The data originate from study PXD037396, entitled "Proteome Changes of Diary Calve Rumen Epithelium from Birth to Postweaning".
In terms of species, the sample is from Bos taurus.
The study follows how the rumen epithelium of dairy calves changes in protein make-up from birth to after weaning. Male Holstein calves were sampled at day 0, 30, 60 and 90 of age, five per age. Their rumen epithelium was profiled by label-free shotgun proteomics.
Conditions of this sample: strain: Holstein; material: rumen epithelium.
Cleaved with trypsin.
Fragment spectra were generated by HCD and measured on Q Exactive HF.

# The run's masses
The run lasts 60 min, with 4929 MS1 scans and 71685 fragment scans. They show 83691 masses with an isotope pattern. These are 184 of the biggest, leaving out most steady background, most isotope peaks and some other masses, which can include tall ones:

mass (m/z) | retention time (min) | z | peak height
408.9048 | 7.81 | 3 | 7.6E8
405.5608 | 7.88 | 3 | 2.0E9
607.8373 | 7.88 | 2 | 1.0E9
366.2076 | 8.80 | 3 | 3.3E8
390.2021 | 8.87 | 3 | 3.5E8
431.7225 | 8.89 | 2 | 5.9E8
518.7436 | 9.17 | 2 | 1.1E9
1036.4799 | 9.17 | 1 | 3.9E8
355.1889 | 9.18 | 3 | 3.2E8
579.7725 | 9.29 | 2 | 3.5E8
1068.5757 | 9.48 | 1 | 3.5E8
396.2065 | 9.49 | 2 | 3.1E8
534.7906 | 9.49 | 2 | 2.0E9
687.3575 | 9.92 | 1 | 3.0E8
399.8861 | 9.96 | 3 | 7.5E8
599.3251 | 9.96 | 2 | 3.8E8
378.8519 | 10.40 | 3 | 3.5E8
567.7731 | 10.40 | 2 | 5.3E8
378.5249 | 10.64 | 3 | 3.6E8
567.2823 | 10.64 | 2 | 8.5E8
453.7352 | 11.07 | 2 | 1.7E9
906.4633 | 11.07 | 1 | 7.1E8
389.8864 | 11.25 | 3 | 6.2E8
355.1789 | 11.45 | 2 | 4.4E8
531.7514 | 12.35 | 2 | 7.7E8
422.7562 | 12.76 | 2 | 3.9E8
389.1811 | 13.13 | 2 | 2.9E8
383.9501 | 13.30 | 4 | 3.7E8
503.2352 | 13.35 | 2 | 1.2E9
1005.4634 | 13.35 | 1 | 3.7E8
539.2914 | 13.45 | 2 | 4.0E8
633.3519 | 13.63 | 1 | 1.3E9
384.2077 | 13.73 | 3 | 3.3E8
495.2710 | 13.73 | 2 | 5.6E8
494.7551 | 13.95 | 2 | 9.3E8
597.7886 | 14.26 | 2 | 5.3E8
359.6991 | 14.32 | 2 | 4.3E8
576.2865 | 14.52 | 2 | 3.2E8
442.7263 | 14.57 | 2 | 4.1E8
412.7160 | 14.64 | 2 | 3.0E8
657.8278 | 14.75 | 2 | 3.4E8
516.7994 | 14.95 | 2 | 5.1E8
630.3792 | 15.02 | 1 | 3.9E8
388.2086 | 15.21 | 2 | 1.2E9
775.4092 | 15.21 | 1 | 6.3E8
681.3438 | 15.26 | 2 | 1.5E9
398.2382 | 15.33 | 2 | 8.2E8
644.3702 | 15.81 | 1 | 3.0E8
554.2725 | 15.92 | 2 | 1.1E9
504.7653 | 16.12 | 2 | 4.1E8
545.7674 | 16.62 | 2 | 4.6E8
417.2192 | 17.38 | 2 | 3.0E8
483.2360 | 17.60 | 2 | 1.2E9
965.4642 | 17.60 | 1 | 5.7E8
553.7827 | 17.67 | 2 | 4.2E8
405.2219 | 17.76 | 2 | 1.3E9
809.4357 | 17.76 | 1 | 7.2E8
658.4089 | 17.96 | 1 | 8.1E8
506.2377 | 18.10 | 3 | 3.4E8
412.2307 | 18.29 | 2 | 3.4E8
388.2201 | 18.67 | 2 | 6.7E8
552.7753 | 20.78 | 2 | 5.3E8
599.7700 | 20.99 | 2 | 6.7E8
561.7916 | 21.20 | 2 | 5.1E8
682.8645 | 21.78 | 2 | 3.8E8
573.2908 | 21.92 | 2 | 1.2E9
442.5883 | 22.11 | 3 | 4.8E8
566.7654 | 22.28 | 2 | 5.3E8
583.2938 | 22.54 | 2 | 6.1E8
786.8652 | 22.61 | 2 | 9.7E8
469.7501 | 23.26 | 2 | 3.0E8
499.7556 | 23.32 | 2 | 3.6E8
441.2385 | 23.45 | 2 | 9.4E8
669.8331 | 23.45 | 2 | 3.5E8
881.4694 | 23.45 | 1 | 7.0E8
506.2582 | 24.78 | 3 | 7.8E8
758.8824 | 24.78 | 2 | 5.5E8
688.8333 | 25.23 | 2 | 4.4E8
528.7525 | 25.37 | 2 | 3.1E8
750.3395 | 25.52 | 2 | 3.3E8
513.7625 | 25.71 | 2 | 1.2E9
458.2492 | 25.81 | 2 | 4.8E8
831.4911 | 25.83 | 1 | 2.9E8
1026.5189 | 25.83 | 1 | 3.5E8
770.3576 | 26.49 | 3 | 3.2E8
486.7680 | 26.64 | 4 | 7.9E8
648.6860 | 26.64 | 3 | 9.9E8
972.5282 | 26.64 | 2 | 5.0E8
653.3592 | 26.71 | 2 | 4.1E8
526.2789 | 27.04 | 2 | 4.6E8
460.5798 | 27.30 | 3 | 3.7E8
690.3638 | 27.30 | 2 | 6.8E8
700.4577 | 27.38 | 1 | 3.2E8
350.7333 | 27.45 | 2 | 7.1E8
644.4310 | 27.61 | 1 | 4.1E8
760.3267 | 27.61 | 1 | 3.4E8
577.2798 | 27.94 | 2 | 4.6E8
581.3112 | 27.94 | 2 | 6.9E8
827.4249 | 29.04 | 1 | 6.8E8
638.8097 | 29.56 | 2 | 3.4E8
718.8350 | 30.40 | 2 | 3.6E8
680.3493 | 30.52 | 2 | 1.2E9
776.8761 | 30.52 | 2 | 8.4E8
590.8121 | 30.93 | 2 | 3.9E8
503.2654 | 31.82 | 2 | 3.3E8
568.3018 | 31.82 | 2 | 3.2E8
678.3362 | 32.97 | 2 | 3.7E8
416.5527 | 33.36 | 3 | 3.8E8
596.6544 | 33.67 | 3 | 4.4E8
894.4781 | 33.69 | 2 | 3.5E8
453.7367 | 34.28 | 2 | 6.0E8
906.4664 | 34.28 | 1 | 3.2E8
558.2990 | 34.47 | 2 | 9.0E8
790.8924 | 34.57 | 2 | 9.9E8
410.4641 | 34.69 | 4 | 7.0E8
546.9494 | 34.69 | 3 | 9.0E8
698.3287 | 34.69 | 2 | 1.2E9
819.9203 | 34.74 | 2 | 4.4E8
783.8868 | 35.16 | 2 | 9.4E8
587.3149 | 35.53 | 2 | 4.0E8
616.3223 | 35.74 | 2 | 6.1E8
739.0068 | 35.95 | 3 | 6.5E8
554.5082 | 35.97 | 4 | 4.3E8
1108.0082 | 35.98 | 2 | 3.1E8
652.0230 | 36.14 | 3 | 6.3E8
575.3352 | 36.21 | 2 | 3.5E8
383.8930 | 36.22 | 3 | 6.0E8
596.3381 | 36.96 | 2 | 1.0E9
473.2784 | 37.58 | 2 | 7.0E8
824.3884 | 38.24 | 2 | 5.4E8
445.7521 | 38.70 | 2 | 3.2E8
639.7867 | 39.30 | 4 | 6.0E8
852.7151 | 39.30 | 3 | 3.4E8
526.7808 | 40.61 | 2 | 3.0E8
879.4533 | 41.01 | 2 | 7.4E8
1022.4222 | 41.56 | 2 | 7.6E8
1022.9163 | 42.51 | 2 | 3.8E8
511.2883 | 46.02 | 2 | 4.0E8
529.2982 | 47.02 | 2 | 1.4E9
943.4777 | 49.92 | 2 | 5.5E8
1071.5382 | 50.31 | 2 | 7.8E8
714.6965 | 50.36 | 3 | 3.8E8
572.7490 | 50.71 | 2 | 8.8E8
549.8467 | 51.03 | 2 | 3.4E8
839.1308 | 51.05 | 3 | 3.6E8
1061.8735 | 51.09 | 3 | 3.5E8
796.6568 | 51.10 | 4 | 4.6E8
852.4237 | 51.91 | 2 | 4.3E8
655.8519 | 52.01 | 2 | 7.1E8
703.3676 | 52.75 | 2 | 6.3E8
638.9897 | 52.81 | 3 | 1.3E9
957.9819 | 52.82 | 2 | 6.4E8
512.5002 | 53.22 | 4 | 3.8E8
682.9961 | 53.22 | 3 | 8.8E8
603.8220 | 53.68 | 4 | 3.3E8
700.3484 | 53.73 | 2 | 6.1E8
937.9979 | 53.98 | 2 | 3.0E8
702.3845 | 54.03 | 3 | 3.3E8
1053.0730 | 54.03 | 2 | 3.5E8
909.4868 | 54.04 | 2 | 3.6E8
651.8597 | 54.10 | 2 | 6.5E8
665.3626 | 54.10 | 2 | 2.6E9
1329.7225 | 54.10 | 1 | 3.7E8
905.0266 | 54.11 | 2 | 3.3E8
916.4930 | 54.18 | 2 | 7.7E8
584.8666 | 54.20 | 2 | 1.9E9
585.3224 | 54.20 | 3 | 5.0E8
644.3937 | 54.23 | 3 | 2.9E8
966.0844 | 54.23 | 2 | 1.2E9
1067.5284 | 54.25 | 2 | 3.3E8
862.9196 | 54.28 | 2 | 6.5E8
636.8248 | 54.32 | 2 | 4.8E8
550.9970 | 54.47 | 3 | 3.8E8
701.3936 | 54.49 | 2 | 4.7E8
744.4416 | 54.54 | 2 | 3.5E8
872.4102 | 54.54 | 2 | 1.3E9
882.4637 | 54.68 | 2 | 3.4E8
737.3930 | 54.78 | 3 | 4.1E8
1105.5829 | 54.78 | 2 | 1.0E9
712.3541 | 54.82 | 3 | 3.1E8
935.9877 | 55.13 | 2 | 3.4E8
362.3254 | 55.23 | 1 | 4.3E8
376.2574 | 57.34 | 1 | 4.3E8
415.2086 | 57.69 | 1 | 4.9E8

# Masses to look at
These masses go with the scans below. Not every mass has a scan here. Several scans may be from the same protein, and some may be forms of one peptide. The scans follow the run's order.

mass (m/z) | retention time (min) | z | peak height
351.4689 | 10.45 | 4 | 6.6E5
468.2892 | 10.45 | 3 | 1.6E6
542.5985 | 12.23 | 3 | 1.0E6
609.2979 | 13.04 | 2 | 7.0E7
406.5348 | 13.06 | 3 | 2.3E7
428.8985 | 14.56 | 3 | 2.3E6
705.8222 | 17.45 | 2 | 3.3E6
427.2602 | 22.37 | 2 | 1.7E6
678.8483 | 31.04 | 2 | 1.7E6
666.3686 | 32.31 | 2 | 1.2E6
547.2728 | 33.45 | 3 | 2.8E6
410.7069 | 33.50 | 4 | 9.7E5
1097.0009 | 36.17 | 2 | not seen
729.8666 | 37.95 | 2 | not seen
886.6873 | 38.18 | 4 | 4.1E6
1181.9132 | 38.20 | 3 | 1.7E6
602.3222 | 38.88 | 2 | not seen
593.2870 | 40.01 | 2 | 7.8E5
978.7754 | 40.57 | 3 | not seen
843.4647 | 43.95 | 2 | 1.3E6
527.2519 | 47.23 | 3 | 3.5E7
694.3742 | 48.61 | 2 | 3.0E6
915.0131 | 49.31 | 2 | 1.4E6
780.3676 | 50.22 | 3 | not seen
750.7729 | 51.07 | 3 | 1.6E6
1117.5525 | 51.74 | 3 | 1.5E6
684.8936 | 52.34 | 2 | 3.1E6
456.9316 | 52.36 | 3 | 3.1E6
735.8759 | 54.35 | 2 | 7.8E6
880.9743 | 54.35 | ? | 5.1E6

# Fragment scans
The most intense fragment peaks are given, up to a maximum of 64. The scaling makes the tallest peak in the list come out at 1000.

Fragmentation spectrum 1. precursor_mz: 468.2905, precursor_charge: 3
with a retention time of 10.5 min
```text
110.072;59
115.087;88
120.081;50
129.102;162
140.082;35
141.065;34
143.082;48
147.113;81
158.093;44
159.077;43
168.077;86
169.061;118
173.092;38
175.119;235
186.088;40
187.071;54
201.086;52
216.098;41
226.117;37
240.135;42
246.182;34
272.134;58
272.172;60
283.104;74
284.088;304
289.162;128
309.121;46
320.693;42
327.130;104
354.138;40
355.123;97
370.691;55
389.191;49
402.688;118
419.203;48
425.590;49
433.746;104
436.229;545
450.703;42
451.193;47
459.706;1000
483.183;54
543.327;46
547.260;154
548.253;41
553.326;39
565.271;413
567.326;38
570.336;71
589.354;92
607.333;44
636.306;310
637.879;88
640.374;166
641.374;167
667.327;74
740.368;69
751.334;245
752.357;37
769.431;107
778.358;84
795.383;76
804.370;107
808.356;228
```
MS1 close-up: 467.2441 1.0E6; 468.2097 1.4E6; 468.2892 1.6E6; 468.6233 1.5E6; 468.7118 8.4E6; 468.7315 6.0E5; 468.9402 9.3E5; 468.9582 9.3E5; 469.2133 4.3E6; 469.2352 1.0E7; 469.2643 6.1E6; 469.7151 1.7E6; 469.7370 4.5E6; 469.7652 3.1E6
Peak labels: y1 +R (175.119), y2 +P (272.172), y5 +TVA (543.327), y6 +P (640.374), y6^2 (320.693), y11^2 (589.354), y12^2 +P (637.879), y12^3 (425.590), y1-NH3 (158.093)
Match: KPPLAQKPTVAPR [probable, 90%]
Protein: Huntingtin-interacting protein 1-related protein (HIP1R, A0AAA9TRR7)

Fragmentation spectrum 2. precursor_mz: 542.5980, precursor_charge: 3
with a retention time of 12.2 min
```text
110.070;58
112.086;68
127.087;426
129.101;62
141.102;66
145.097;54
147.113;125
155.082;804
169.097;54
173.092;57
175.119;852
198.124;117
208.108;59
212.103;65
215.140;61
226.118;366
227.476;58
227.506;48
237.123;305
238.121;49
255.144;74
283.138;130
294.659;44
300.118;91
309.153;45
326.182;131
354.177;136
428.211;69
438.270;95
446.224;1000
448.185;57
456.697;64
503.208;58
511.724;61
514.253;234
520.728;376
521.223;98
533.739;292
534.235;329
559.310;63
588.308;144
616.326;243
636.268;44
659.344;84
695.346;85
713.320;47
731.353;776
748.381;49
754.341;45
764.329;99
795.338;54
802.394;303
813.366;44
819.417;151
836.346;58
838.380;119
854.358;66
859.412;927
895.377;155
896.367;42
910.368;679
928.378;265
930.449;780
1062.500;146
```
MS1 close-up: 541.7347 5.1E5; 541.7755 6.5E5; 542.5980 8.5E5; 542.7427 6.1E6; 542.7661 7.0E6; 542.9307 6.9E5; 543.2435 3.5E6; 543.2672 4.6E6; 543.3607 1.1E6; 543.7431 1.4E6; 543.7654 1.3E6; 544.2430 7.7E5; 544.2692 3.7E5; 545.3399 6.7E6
Peak labels: y1 +R (175.119), y6 (588.308), y6^2 (294.659), y7 +A (659.344), b7 (854.358), y5-H2O^2 (237.123), b7-H2O (836.346), H immonium (110.070), R-NH3 immonium (112.086)
Match: NNIHC[Carbamidomethyl]NTIAPTAGSR [probable, 90%]
Protein: Peroxisomal multifunctional enzyme type 2 (HSD17B4, A0AAF6DLX9)

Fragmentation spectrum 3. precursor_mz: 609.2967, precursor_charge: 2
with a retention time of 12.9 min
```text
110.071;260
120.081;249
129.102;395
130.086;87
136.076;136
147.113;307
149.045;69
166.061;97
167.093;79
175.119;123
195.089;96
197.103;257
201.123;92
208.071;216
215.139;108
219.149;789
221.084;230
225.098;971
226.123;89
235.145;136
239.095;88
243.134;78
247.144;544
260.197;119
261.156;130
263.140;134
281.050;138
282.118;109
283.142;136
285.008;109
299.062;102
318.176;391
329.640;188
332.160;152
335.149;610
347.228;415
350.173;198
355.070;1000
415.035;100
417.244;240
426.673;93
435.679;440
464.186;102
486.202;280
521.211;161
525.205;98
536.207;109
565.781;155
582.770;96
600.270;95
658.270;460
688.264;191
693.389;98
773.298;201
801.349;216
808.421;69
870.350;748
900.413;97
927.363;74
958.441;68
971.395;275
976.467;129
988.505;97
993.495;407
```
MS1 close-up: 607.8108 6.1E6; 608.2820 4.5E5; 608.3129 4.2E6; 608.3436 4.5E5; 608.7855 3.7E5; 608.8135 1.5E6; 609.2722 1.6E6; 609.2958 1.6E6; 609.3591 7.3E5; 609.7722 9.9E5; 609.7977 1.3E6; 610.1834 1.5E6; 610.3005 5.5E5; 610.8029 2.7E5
Peak labels: y1 +K (147.113), y2 +N (261.156), y3 +G (318.176), y4 +V (417.244), y6 +YL (693.389), y7 +D (808.421), y9 +GQ (993.495), y10^2 +H (565.781), b2 +SH (225.098), b3 +G (282.118), b5 +QD (525.205), b6 +Y (688.264), b7 +L (801.349), b8 +V (900.413), y1-H2O (129.102), y1-NH3 (130.086), y9-NH3 (976.467), a2 (197.103), H immonium (110.071), Y immonium (136.076)
Match: SHGQDYLVGNK [secure, 99%]
Protein: Glutathione S-transferase A1 (GSTA1, Q28035)
Probable co-eluting peptide: FVTPDHADC[Carbamidomethyl]R [z=2] - y1 (175.119), b2 (247.144), y2 (335.149), y4 (521.211), y5 (658.270), y6 (773.298), y7 (870.350), y8 (971.395)

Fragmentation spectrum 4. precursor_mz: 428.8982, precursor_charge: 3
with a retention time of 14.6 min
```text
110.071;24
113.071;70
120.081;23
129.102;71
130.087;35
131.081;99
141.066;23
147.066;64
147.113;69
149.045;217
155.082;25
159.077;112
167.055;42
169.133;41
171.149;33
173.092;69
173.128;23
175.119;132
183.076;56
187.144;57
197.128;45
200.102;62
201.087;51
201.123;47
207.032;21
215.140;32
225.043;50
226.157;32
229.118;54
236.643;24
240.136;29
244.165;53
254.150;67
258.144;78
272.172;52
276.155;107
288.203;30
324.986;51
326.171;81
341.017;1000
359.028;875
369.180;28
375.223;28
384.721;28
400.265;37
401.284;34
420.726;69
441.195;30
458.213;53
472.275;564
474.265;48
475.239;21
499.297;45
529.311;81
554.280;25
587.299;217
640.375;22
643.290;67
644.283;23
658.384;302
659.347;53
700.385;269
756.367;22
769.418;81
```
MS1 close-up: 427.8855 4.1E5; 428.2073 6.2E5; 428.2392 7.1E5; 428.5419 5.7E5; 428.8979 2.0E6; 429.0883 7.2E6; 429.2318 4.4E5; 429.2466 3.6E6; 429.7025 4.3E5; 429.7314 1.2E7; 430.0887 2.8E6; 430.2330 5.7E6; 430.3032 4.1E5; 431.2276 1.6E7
Peak labels: y1 +R (175.119), y2 +P (272.172), y3 +K (400.265), y4 +E (529.311), b3 +RWD (458.213), b5 +QG (643.290), b6 +L (756.367), b3-NH3 (441.195)
Match: RWDQGLEKPR [probable, 90%]
Protein: FLII actin remodeling protein (FLII, A0AAA9TV36)

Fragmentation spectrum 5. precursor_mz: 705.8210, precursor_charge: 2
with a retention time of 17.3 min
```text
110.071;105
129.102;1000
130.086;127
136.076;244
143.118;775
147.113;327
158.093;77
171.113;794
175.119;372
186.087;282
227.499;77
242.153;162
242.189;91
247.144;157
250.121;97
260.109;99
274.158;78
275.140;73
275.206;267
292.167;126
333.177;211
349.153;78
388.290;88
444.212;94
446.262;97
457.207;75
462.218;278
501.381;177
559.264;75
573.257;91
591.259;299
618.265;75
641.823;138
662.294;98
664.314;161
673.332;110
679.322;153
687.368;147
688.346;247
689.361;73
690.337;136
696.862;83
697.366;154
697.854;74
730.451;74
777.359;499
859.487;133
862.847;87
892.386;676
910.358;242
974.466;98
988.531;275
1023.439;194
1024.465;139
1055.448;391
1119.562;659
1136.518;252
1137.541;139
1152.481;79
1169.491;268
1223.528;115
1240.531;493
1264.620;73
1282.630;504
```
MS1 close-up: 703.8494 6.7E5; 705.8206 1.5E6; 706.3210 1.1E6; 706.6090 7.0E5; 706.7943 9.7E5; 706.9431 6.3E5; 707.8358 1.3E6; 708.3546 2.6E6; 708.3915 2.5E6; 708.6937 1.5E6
Peak labels: y1 +K (147.113), y3 +GE (333.177), y4 +E (462.218), y5 +E (591.259), y6 +V (690.337), y7 +S (777.359), y8 +D (892.386), y9 +Y (1055.448), y10 +N (1169.491), y11 +A (1240.531), b2 +AV (171.113), b3 +A (242.153), y1-H2O (129.102), y1-NH3 (130.086), y4-H2O (444.212), y5-H2O (573.257), y10-NH3 (1152.481), a2 (143.118), internal AN-CO (158.093), internal AN (186.087), Y immonium (136.076)
Match: AVANYDSVEEGEK [secure, 99%]
Protein: Peroxisomal multifunctional enzyme type 2 (HSD17B4, A0AAF6DLX9)

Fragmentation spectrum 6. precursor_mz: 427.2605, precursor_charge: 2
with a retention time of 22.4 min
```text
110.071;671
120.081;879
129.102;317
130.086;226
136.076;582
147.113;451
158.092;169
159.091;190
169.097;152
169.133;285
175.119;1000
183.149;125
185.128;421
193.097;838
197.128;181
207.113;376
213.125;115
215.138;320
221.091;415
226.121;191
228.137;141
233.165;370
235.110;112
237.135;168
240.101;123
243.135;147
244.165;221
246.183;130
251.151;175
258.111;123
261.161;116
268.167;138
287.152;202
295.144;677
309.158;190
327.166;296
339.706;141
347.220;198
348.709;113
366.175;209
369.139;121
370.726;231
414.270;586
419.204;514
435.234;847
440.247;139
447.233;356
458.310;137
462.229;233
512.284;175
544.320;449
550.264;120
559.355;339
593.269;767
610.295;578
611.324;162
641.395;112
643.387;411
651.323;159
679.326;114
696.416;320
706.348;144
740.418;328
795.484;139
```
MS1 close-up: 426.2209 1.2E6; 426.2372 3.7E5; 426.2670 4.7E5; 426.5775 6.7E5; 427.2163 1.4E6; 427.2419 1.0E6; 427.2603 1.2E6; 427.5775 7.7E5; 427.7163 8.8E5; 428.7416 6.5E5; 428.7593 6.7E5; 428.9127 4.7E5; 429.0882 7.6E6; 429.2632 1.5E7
Peak labels: y1 +K (147.113), y2 +V (246.183), y4 +PA (414.270), y6 +NI (641.395), b2 +[Delta:H(2)C(2)]-VS (213.125), b3 +N (327.166), b4 +I (440.247), y1-H2O (129.102), y1-NH3 (130.086), b3-H2O (309.158), a2 (185.128)
Match: [Delta:H(2)C(2)]-VSNIPAVK [outside chance, 25%] or [Delta:H(2)C(2)]-VSNLPAVK [outside chance, 15%]
The I/L forms fit the peaks equally well.
Protein: Glutathione S-transferase A1 (GSTA1, Q28035), if the peptide is right

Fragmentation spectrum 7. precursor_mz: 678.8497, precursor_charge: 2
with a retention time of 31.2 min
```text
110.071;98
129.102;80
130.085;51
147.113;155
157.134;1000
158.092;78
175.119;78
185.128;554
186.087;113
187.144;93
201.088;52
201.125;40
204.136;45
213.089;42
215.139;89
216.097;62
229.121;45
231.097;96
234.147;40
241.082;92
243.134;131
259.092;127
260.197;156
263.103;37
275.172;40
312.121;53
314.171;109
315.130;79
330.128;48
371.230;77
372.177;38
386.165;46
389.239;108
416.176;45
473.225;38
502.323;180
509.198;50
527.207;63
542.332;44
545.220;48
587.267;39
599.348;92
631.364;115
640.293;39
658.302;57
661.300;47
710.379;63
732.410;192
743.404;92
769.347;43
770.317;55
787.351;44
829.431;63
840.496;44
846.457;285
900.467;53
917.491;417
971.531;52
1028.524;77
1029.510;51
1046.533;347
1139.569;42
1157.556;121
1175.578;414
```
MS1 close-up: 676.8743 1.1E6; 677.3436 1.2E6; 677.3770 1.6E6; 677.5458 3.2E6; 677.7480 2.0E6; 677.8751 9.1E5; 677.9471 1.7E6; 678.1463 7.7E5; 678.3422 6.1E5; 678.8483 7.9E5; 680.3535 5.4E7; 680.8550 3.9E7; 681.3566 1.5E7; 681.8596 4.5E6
Peak labels: y1 +K (147.113), y2 +G (204.136), y3 +A (275.172), y6 +PGL (542.332), y7 +G (599.348), y9 +LQ (840.496), y10 +M (971.531), b2 +NA (186.087), b3 +E (315.130), b4 +A (386.165), y1-H2O (129.102), y1-NH3 (130.085), y4-NH3 (371.230), y8-NH3 (710.379), a2 (158.092)
Match: NAEAMLQGPGLAGK [probable, 90%]
Protein: FLII actin remodeling protein (FLII, A0AAA9TV36)

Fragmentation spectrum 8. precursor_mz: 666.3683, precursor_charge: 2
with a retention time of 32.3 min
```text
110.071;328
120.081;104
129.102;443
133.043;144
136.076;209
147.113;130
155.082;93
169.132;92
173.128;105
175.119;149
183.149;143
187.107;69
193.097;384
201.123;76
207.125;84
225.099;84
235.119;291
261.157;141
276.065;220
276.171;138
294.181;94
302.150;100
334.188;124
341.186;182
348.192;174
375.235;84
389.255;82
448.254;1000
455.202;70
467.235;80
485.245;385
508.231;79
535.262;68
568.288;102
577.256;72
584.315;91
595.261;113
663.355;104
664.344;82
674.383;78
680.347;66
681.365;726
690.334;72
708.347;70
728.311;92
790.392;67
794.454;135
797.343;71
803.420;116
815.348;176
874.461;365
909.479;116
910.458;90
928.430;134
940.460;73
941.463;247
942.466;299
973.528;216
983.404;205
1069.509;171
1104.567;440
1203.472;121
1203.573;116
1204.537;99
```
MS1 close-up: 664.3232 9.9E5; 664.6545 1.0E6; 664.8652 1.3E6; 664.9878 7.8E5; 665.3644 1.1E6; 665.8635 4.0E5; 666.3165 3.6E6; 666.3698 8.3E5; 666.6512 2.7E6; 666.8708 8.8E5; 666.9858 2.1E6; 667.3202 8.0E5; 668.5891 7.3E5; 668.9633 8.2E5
Peak labels: y1 +R (175.119), y3 +IS (375.235), y6 +ALD (674.383), y7 +E (803.420), y8 +A (874.461), y9 +V (973.528), y10 +M (1104.567)
Match: KVMVAEALDISR [probable, 90%]
Protein: Succinate--CoA ligase [GDP-forming] subunit beta, mitochondrial (SUCLG2, Q3MHX5)
Probable co-eluting peptide: GYPHLC[Carbamidomethyl]SIC[Carbamidomethyl]DLPVHSNK [z=3] - y1 (147.113), y2 (261.157), b4 (455.202), y4 (485.245), b5 (568.288), y5 (584.315), y6 (681.365), y7 (794.454), b7 (815.348), y8 (909.479), b8 (928.430), y9 (1069.509)

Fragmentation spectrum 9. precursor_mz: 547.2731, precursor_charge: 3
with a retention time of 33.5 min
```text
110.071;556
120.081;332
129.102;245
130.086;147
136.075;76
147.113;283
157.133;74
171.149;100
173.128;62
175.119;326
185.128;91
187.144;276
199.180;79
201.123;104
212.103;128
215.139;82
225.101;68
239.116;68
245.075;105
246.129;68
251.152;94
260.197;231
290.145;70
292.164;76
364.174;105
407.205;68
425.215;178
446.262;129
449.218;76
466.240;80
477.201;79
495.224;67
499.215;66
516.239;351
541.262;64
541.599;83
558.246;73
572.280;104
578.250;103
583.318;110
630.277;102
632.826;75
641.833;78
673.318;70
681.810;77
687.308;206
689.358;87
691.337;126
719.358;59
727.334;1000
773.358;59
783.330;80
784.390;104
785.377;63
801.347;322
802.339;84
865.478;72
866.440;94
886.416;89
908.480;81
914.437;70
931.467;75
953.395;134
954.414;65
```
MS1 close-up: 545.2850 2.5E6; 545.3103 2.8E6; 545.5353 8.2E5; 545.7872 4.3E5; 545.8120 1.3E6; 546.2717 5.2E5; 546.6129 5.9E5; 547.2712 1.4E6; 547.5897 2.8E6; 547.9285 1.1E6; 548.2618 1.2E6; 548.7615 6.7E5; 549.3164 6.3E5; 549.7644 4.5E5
Peak labels: y1 +K (147.113), y2 +I (260.197), y4 +GE (446.262), y5 +H (583.318), y5^2 (292.164), y7 +SN (784.390), y8 +F (931.467), y8^2 (466.240), y11^2 +HTL (641.833), b2 +ED (245.075), b4 +LH (495.224), y1-H2O (129.102), y1-NH3 (130.086), y8-NH3 (914.437), y11-H2O^2 (632.826), y12-H2O^2 (689.358), b4-H2O (477.201), b5-H2O (578.250), b6-H2O (691.337), b12-H2O^2 (681.810), prec-H2O^3 (541.262), prec-NH3^3 (541.599), H immonium (110.071), F immonium (120.081)
Match: EDLHTLFSNHGEIK [secure, 99%]
Protein: Lupus La protein homolog (SSB, P10881)

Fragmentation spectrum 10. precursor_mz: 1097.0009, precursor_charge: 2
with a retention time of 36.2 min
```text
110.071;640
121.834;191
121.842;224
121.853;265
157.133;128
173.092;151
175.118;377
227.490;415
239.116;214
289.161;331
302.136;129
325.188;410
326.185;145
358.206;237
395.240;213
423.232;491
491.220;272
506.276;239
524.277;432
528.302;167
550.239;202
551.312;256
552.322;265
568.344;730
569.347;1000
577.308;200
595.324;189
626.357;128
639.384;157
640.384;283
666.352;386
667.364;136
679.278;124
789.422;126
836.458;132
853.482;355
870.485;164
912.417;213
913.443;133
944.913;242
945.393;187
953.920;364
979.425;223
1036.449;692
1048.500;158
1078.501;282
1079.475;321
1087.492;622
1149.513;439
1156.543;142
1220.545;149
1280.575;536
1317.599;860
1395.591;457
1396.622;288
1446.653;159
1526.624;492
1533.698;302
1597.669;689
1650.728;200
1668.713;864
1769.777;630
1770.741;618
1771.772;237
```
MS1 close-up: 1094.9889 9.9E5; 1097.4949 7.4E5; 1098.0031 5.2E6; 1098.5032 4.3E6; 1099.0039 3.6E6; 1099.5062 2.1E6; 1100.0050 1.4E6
Peak labels: y1 +R (175.118), y4 +SQC[Carbamidomethyl] (550.239), y5 +E (679.278), y9 (979.425), y10 +G (1036.449), y11 +L (1149.513), y12 +M (1280.575), y13 +D (1395.591), y14 +M (1526.624), y15 +A (1597.669), y16 +A (1668.713), y17 +T (1769.777), y18^2 +H (953.920), b2 +TA (173.092), b4 +IH (423.232), b5 +T (524.277), b6 +A (595.324), b7 +A (666.352), b9 +MD (912.417), b11 +ML (1156.543), y16-H2O (1650.728), y18-H2O^2 (944.913), y18-NH3^2 (945.393), b5-H2O (506.276), b6-H2O (577.308), b15-H2O (1396.622), a4 (395.240), prec-H2O^2 (1087.492), H immonium (110.071)
Match: TAIHTAAMDMLGGSGVESQC[Carbamidomethyl]R at M+1 [secure, 99%]
Protein: Hydroxysteroid dehydrogenase-like protein 2 (HSDL2, A4FUZ6)

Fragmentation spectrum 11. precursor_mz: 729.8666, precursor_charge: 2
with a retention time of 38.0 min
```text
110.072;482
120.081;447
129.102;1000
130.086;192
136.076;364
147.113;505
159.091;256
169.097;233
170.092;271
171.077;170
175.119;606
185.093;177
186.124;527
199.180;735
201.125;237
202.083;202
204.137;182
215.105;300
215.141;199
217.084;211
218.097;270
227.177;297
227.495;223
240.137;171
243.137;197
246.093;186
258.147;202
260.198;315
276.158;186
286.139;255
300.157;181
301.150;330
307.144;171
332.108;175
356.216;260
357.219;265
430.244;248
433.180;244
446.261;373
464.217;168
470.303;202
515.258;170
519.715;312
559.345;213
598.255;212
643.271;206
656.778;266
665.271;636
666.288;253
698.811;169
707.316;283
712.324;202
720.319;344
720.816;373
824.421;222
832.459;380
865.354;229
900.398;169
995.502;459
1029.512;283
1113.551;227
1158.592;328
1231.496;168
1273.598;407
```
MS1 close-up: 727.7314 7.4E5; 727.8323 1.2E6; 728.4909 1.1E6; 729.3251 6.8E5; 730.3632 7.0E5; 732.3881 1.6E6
Peak labels: y1 +K (147.113), y2 +E (276.158), y4 +GI (446.261), y5 +L (559.345), y7 +C[Carbamidomethyl]I (832.459), y9 +YY (1158.592), b2 +GK (186.124), b3 +D (301.150), b4 +Y (464.217), b7 +YC[Carbamidomethyl]I (900.398), y1-H2O (129.102), y1-NH3 (130.086), y2-H2O (258.147), b2-NH3 (169.097), internal GIE (300.157), Y immonium (136.076)
Match: GKDYYC[Carbamidomethyl]ILGIEK [secure, 99%]
Protein: DnaJ homolog subfamily B member 4 (DNAJB4, Q2KIT4)

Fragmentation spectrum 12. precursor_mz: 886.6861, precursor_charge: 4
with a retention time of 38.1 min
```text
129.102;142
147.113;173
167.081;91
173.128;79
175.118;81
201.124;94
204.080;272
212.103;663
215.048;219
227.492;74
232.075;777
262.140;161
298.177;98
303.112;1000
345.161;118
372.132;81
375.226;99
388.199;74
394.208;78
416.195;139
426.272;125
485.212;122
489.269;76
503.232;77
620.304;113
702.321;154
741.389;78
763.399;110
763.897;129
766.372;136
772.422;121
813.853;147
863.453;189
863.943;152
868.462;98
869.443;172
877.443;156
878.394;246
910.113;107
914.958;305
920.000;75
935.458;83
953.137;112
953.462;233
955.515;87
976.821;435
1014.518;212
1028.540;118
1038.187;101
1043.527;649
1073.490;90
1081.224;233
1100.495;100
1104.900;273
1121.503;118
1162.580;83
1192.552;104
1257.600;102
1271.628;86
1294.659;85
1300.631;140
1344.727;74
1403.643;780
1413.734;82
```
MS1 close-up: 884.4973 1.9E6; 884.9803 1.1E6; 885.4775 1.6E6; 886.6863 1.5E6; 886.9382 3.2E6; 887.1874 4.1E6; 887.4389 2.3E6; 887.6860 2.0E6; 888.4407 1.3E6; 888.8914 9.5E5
Peak labels: y1 +K (147.113), y2 +D (262.140), y3 +L (375.226), y4 +N (489.269), y5 +M (620.304), y8 +ESV (935.458), y10 +GE (1121.503), y11 +A (1192.552), y13 +PN (1403.643), y13^2 (702.321), y14^2 +K (766.372), y17^2 +PSI (914.958), y19^2 +KV (1028.540), y25^3 (910.113), y26^3 +E (953.137), y27^3 +A (976.821), y28^3 +I (1014.518), y29^3 +S (1043.527), y30^3 +L (1081.224), y31^3 +A (1104.900), b2 +AC[Carbamidomethyl] (232.075), b3 +A (303.112), b4 +L (416.195), b5 +S (503.232), y1-H2O (129.102), b5-H2O (485.212), a2 (204.080), a4 (388.199), internal LS-CO (173.128), internal LS (201.124), internal PN (212.103), internal PSI (298.177), internal C[Carbamidomethyl]AL (345.161), internal PSIK (426.272)
Match: AC[Carbamidomethyl]ALSIAESC[Carbamidomethyl]RPGDKVPSIKPNAGEESVMNLDK [secure, 99%]
Protein: Succinate dehydrogenase [ubiquinone] flavoprotein subunit, mitochondrial (SDHA, P31039)

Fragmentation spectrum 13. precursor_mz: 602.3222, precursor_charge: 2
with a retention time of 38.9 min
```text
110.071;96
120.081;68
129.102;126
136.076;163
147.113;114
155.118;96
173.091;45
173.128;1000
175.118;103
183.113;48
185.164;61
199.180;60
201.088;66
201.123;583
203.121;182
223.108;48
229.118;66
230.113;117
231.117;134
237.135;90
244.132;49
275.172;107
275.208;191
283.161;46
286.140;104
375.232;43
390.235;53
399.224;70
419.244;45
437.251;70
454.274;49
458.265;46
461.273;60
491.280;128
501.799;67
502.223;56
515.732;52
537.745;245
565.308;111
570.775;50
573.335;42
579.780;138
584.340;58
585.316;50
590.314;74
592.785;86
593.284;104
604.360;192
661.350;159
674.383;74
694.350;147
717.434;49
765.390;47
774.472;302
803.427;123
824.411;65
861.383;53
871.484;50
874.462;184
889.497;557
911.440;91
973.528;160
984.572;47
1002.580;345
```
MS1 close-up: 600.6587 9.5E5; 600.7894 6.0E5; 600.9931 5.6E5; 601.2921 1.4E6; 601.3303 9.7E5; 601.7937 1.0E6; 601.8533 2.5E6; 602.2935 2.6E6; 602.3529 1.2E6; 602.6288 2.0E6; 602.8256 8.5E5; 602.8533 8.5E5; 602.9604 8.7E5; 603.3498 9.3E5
Relative to scan 8, this peptide measures about 128.09 Da lighter. The peaks in common include that scan's y1, y3, y6, y7, y8 and y9.
Peak labels: y1 +R (175.118), y3 +IS (375.232), y6 +ALD (674.383), y7 +E (803.427), y8 +A (874.462), y9 +V (973.528), b2 +VM (231.117), a2 (203.121)
Match: VMVAEALDISR [probable, 90%]
Protein: Succinate--CoA ligase [GDP-forming] subunit beta, mitochondrial (SUCLG2, Q3MHX5)
Probable co-eluting peptide: HVSIQEAESYAESVGAK [z=3] - y1 (147.113), b2 (237.135), y3 (275.172), b4 (437.251), y5 (461.273), b5 (565.308), y6 (590.314), y7 (661.350), b6 (694.350), b7 (765.390), y8 (824.411), y9 (911.440)

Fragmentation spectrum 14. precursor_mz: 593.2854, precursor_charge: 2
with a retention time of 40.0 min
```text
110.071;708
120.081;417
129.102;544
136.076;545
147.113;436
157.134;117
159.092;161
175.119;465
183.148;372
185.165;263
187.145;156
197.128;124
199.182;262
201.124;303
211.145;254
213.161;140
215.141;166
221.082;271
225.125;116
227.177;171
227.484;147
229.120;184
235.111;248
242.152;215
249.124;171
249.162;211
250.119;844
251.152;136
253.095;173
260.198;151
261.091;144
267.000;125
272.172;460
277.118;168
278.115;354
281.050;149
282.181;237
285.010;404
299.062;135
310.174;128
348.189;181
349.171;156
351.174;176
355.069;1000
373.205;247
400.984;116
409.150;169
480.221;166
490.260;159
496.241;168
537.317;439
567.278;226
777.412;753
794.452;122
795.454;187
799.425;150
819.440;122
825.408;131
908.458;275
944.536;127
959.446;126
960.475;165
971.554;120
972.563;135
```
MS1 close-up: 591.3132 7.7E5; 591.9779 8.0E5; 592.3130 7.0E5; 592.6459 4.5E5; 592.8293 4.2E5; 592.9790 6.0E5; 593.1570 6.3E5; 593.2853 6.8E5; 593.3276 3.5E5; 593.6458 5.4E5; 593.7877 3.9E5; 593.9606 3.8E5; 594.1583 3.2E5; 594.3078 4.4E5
Peak labels: y1 +K (147.113), y3 +SD (349.171), y4 +F (496.241), y5 +A (567.278), y7 +PL (777.412), y8 +M (908.458), b2 +NY (278.115), b3 +M (409.150), y1-H2O (129.102), b2-NH3 (261.091), a2 (250.119), internal PLA (282.181), F immonium (120.081), Y immonium (136.076)
Match: NYMPLAFSDK [secure, 99%]
Protein: Dynactin subunit 4 (DCTN4, A0A3Q1MH34)

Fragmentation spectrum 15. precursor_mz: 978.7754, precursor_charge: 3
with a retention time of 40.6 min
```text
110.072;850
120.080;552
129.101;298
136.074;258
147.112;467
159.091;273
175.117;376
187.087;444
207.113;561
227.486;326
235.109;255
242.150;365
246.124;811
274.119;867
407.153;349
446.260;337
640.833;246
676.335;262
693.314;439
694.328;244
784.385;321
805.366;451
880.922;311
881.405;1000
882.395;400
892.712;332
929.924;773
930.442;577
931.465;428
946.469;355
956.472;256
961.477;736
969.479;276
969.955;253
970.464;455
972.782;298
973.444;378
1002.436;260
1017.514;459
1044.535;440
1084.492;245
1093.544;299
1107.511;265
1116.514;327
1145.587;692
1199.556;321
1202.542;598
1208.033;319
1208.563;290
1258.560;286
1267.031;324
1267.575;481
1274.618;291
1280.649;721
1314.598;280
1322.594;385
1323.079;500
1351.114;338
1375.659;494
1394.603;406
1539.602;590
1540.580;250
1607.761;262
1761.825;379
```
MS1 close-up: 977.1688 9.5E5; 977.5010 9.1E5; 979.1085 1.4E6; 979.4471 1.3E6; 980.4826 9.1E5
Compared with scan 9, the neutral mass is about 1294.51 Da heavier. Recurring here: that scan's y1, y4, y7 and y8. Moved by the same mass: that scan's b2 to 1539.602 (b13 here).
Peak labels: y1 +K (147.112), y4 +GEI (446.260), y7 +SNH (784.385), y8 +F (931.465), y9 +L (1044.535), y10 +T (1145.587), y20^2 (1208.033), b2 +FS (235.109), b4 +GD (407.153), b13 (1539.602), b17^2 (1002.436), b24^2 (1394.603), y1-H2O (129.101), y16-H2O^2 (969.479), y16-NH3^2 (969.955), y18-NH3^2 (1084.492), y20-NH3^2 (1199.556), b3-H2O (274.119), a2 (207.113), prec-H2O^3 (972.782), H immonium (110.072), F immonium (120.080), y16-NH3^2 iso1 (970.464)
Match: FSGDLDDQTC[Carbamidomethyl]REDLHTLFSNHGEIK [probable, 90%]
Protein: Lupus La protein homolog (SSB, P10881)

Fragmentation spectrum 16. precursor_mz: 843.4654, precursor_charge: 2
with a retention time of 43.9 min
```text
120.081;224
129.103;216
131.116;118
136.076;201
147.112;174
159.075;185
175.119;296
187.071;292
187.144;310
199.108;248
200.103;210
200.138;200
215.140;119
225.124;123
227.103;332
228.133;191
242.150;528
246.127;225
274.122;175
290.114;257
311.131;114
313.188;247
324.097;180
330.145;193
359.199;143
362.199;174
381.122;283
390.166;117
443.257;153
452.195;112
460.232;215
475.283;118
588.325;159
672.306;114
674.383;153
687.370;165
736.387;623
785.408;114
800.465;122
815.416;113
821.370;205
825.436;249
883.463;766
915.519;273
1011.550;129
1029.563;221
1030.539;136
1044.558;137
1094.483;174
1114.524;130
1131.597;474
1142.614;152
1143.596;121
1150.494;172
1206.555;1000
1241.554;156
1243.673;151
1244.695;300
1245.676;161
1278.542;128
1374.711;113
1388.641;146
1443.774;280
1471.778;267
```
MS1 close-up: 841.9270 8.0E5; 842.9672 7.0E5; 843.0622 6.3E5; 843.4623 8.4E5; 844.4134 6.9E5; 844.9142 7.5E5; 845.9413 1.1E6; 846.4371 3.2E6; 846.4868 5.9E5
Peak labels: y1 +R (175.119), y4 +PGM (460.232), y5 +K (588.325), y8 +DIV (915.519), y9 +N (1029.563), y10 +I (1142.614), y11 +T (1243.673), y12 +M (1374.711), y13 +P (1471.778), y13^2 (736.387), b2 +TI (215.140), y9-H2O (1011.550), a2 (187.144), internal PMT (330.145)
Match: TIPMTINDIVKPGMR [probable, 90%]
Protein: DnaJ homolog subfamily B member 4 (DNAJB4, Q2KIT4)
Probable co-eluting peptide: LQAQLSELQAQLSQK [z=2] - y1 (147.112), b2 (242.150), b3 (313.188), y4 (475.283), y6 (674.383), y9 (1044.558), y10 (1131.597), y13 (1443.774)

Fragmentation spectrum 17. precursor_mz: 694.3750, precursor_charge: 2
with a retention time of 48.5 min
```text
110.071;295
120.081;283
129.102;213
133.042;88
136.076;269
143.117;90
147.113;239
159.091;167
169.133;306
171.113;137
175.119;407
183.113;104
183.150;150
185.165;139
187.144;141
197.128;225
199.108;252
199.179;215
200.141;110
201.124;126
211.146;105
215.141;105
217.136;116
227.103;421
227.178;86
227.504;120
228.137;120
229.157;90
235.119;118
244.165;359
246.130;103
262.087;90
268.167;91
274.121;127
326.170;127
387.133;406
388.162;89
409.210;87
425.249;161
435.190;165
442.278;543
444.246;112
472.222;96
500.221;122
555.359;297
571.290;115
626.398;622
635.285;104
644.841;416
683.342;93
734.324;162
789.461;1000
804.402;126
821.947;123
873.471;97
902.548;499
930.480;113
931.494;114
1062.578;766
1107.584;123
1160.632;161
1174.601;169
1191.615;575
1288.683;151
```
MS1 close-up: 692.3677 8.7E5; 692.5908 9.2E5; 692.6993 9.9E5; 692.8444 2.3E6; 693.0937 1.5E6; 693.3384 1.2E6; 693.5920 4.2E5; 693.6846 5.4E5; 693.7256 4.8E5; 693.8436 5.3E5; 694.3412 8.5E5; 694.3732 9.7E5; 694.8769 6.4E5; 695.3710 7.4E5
Peak labels: y1 +R (175.119), y4 +PGL (442.278), y5 +L (555.359), y6 +A (626.398), y7 +Y (789.461), y8 +L (902.548), y9 +C[Carbamidomethyl] (1062.578), y10 +E (1191.615), y11 +P (1288.683), y11^2 (644.841), b2 +VP (197.128), b3 +E (326.170), y4-NH3 (425.249), y10-NH3 (1174.601), a2 (169.133), internal GL-CO (143.117), internal GL (171.113), internal LP-CO (183.150), internal PE-CO (199.108), internal LP (211.146), internal PE (227.103), internal LPG (268.167), internal C[Carbamidomethyl]L (274.121), internal PEC[Carbamidomethyl] (387.133), C(cam) immonium (133.042), Y immonium (136.076)
Match: VPEC[Carbamidomethyl]LYALPGLR [secure, 99%]
Protein: FLII actin remodeling protein (FLII, A0AAA9TV36)

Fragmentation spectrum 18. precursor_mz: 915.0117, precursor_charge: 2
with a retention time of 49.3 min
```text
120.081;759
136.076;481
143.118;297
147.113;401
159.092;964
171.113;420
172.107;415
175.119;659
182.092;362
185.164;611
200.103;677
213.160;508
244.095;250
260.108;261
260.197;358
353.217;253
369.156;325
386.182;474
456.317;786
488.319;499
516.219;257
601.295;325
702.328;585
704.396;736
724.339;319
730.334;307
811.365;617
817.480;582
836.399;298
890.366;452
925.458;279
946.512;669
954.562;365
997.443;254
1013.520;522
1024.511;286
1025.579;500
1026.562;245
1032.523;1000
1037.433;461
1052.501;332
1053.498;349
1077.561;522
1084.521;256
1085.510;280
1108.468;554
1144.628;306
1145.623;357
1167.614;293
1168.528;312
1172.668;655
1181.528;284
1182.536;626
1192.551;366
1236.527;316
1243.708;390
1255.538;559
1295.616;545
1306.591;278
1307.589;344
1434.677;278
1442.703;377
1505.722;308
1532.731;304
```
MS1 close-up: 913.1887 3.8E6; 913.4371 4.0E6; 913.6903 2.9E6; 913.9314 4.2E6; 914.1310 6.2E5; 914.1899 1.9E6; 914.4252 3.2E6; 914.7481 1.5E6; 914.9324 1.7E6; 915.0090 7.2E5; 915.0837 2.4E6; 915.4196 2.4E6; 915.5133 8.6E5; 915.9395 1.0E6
Peak labels: y1 +K (147.113), y2 +L (260.197), y4 +PV (456.317), y9 (954.562), y11 +FA (1172.668), y12 +A (1243.708), b2 +VI (213.160), b4-H2O (353.217), a2 (185.164), F immonium (120.081)
Match: VISASQAFAAQEGLPVLK [secure, 99%]
Protein: 1-acylglycerol-3-phosphate O-acyltransferase 5 (AGPAT5, A0A3S5ZPU2)

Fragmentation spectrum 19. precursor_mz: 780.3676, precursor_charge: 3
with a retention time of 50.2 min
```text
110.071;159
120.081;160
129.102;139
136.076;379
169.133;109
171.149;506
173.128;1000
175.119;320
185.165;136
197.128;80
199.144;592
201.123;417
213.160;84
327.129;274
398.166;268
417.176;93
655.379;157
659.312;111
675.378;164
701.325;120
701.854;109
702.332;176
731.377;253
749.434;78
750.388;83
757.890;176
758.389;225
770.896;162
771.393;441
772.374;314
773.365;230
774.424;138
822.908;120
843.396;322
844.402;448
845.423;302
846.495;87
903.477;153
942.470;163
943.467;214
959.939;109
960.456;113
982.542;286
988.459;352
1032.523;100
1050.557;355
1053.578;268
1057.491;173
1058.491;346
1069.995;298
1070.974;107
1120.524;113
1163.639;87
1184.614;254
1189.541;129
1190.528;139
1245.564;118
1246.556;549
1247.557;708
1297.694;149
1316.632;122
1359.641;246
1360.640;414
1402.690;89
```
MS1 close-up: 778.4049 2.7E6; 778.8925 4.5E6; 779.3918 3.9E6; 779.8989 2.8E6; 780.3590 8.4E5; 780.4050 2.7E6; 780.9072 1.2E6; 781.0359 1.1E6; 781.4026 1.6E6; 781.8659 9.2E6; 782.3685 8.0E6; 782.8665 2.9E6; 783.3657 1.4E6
Peak labels: y1 +R (175.119), y6 (675.378), y9 +HAV (982.542), y10 +A (1053.578), y11 +M (1184.614), y12 +L (1297.694), y15^2 +SEM (822.908), y18^2 +GGC[Carbamidomethyl] (959.939), y19^2 +G (988.459), y19^3 (659.312), y20^2 +Y (1069.995), b2 +TV (201.123), a2 (173.128), H immonium (110.071), Y immonium (136.076)
Match: TVYGGGC[Carbamidomethyl]SEMLMAHAVTQLASR [probable, 90%]
Protein: T-complex protein 1 subunit beta (CCT2, Q3ZBH0)

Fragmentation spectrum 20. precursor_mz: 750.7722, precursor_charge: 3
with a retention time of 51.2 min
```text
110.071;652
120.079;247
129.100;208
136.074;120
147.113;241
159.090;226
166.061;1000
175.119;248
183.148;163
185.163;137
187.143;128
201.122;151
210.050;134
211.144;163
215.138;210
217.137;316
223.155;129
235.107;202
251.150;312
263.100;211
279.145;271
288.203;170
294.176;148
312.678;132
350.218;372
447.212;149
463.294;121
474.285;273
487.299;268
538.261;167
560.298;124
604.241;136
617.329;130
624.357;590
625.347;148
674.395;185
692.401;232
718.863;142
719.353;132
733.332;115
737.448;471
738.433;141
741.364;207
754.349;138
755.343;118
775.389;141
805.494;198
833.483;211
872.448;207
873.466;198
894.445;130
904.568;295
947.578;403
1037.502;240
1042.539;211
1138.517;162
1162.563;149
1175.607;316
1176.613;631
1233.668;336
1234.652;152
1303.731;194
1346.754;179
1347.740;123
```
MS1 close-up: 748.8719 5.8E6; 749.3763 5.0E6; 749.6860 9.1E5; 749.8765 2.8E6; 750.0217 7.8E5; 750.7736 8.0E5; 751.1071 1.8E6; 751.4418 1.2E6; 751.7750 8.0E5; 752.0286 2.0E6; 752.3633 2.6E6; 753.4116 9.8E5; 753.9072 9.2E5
Peak labels: y1 +R (175.119), y2 +L (288.203), y4 +AQ (487.299), y5 +H (624.357), y5^2 (312.678), y6 +L (737.448), y8 +PL (947.578), y8^2 (474.285), y11 +N[Deamidated]GN (1233.668), y11^2 (617.329), y12 +L (1346.754), b3 +LVH (350.218), b4 +L (463.294), b6 +QT (692.401), b7 +L (805.494), b8 +V (904.568), b12 (1303.731), b6-H2O (674.395), a2 (185.163), H immonium (110.071)
Match: LVHLQTLVLN[Deamidated]GNPLLHAQLR [uncertain, 60%] or LVHLQTLVLNGN[Deamidated]PLLHAQLR [outside chance, 35%]
The peaks do not settle the modification site.
Protein: FLII actin remodeling protein (FLII, A0AAA9TV36)

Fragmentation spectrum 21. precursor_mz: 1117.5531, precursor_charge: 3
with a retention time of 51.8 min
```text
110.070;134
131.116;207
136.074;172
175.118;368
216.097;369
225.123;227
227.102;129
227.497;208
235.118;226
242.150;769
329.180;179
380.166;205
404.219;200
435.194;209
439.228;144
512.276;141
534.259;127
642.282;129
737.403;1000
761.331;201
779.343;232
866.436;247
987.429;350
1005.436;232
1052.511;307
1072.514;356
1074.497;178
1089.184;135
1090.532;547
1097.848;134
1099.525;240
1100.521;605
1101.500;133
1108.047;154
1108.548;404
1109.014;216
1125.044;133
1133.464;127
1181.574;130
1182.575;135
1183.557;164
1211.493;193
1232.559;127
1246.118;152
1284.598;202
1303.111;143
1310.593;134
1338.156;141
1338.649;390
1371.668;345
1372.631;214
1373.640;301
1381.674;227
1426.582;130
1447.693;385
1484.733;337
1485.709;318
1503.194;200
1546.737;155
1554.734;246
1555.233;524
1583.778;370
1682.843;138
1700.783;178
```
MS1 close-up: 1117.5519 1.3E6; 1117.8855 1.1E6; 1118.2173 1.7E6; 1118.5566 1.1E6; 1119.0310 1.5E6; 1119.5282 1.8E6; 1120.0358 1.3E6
Peak labels: y1 +R (175.118), y3 +TQ (404.219), y6 +PHV (737.403), y7 +E (866.436), y8 +W (1052.511), y9 +M (1183.557), y10 +T (1284.598), y12 +LS (1484.733), y13 +V (1583.778), y14 +V (1682.843), y19^2 (1125.044), y20^2 +L (1181.574), y23^2 +GQQ (1338.156), y24^2 +S (1381.674), y27^2 +SQM (1554.734), b2 +LQ (242.150), b3 +S (329.180), b2-NH3 (225.123), b4-H2O (439.228), b11-H2O (1182.575), H immonium (110.070), y23^2 iso1 (1338.649), y27^2 iso1 (1555.233)
Match: LQSQMSGQQLVDQSHVVLSTMWEPHVTQR at M+1 [uncertain, 50%] or LQSQMSGQQ[Deamidated]LVDQSHVVLSTMWEPHVTQR [outside chance, 35%]
Deamidation and a 13C precursor both add about 1 Da.
Protein: Bifunctional coenzyme A synthase (COASY, E1BEL9)

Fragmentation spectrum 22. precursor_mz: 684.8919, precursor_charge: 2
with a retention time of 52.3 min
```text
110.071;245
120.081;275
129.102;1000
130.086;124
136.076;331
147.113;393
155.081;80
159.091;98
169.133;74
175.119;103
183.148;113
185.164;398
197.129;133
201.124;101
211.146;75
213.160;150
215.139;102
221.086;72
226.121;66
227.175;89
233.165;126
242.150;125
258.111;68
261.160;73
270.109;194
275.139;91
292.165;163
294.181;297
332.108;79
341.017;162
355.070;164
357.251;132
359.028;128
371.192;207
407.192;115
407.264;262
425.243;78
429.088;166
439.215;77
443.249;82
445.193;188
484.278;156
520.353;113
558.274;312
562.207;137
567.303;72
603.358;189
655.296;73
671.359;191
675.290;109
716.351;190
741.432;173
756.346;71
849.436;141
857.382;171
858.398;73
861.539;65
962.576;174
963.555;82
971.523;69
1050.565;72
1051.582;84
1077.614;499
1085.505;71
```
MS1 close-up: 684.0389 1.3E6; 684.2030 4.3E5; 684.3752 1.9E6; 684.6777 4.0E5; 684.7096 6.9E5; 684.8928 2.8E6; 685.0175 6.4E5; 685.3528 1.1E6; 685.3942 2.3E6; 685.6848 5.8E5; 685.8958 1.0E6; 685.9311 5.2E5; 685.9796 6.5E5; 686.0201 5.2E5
Peak labels: y1 +K (147.113), y2 +F (294.181), y3 +L (407.264), y4 +I (520.353), y7 +DLL (861.539), y8 +T (962.576), y9 +D (1077.614), y10^2 +K (603.358), b2 +YK (292.165), b3 +D (407.192), b7 (849.436), y1-H2O (129.102), y1-NH3 (130.086), b2-NH3 (275.139), internal DTD (332.108), internal TDLL (443.249), internal DTDL (445.193), F immonium (120.081), Y immonium (136.076)
Match: YKDTDLLILFK [secure, 99%]
Protein: Lupus La protein homolog (SSB, P10881)
Probable co-eluting peptide: IQEIIEQLDITTSEYEK [z=3] - b2 (242.150), b3 (371.192), y3 (439.215), b4 (484.278), y5 (655.296), y7 (857.382), y9 (1085.505)

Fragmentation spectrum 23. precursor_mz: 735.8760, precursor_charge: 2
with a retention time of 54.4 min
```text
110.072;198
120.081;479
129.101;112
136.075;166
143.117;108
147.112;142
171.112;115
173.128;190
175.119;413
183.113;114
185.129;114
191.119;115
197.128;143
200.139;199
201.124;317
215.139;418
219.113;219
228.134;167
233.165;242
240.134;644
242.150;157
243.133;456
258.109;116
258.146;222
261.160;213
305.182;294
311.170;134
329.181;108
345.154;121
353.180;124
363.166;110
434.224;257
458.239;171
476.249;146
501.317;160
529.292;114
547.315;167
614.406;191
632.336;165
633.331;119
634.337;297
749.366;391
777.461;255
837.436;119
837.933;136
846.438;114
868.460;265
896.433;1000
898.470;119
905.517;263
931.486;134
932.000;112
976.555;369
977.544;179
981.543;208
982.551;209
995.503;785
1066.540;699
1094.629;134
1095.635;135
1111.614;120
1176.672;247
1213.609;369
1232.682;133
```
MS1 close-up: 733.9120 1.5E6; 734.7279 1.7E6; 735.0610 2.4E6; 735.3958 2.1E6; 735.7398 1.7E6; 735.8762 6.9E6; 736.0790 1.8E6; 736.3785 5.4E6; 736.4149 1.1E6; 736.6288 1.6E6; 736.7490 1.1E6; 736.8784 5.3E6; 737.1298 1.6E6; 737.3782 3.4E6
Peak labels: y1 +K (147.112), y3 +SA (305.182), y4 +E (434.224), y5 +I (547.315), y6 +S (634.337), y7 +D (749.366), y8 +F (896.433), y9 +V (995.503), y10 +A (1066.540), y11 +F (1213.609), b3 +GSI (258.146), b5 +FA (476.249), y1-H2O (129.101), y2-H2O (200.139), y2-NH3 (201.124), y5-H2O (529.292), b3-H2O (240.134), b5-H2O (458.239), internal AV-CO (143.117), internal AV (171.112), internal FA-CO (191.119), internal IE-CO (215.139), internal FA (219.113), internal IF-CO (233.165), internal IE (243.133), internal IF (261.160), F immonium (120.081)
Match: GSIFAVFDSIESAK [secure, 99%]
Protein: Lupus La protein homolog (SSB, P10881)

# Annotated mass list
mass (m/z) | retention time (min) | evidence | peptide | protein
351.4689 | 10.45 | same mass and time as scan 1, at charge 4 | KPPLAQKPTVAPR | HIP1R
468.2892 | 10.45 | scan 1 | KPPLAQKPTVAPR | HIP1R
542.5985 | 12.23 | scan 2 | NNIHC[Carbamidomethyl]NTIAPTAGSR | HSD17B4
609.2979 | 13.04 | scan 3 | SHGQDYLVGNK | GSTA1
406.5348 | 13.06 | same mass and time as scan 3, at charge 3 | SHGQDYLVGNK | GSTA1
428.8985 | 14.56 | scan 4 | RWDQGLEKPR | FLII
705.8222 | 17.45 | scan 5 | AVANYDSVEEGEK | HSD17B4
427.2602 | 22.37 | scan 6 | [Delta:H(2)C(2)]-VSNIPAVK (only a guess) | GSTA1, if the peptide is right
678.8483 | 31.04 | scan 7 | NAEAMLQGPGLAGK | FLII
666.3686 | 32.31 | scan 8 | KVMVAEALDISR | SUCLG2
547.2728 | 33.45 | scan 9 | EDLHTLFSNHGEIK | SSB
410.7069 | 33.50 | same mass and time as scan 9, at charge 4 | EDLHTLFSNHGEIK | SSB
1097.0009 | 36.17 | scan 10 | TAIHTAAMDMLGGSGVESQC[Carbamidomethyl]R at M+1 | HSDL2
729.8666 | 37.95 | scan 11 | GKDYYC[Carbamidomethyl]ILGIEK | DNAJB4
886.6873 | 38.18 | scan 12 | AC[Carbamidomethyl]ALSIAESC[Carbamidomethyl]RPGDKVPSIKPNAGEESVMNLDK | SDHA
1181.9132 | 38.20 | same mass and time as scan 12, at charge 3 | AC[Carbamidomethyl]ALSIAESC[Carbamidomethyl]RPGDKVPSIKPNAGEESVMNLDK | SDHA
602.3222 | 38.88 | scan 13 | VMVAEALDISR | SUCLG2
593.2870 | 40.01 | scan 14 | NYMPLAFSDK | DCTN4
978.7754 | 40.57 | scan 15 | FSGDLDDQTC[Carbamidomethyl]REDLHTLFSNHGEIK | SSB
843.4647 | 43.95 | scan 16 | TIPMTINDIVKPGMR | DNAJB4
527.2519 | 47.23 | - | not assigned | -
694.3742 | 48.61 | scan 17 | VPEC[Carbamidomethyl]LYALPGLR | FLII
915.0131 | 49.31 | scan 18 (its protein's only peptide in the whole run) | VISASQAFAAQEGLPVLK | AGPAT5 (rests on one peptide)
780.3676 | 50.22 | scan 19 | TVYGGGC[Carbamidomethyl]SEMLMAHAVTQLASR | CCT2
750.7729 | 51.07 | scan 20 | LVHLQTLVLN[Deamidated]GNPLLHAQLR (site uncertain) | FLII
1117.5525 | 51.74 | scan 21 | LQSQMSGQQLVDQSHVVLSTMWEPHVTQR at M+1 (uncertain) | COASY
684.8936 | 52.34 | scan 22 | YKDTDLLILFK | SSB
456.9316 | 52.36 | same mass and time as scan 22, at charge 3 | YKDTDLLILFK | SSB
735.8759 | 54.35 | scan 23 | GSIFAVFDSIESAK | SSB
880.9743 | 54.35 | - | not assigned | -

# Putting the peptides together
- Scans 2 and 5: 2 peptides of Peroxisomal multifunctional enzyme type 2 (HSD17B4, A0AAF6DLX9). These scans cover residues 69-81 and 185-199 of its 746 residues.
- Scans 4, 7, 17 and 20: 4 peptides of FLII actin remodeling protein (FLII, A0AAA9TV36). These scans cover residues 161-180, 226-237, 463-472 and 837-850 of its 1256 residues.
- Scans 8 and 13: 2 peptides of Succinate--CoA ligase [GDP-forming] subunit beta, mitochondrial (SUCLG2, Q3MHX5). These scans cover residues 139-150 of its 432 residues.
- Scans 9, 15, 22 and 23: 4 peptides of Lupus La protein homolog (SSB, P10881). These scans cover residues 152-165, 175-185 and 236-260 of its 404 residues.
- Scans 11 and 16: 2 peptides of DnaJ homolog subfamily B member 4 (DNAJB4, Q2KIT4). These scans cover residues 2-13 and 276-290 of its 337 residues.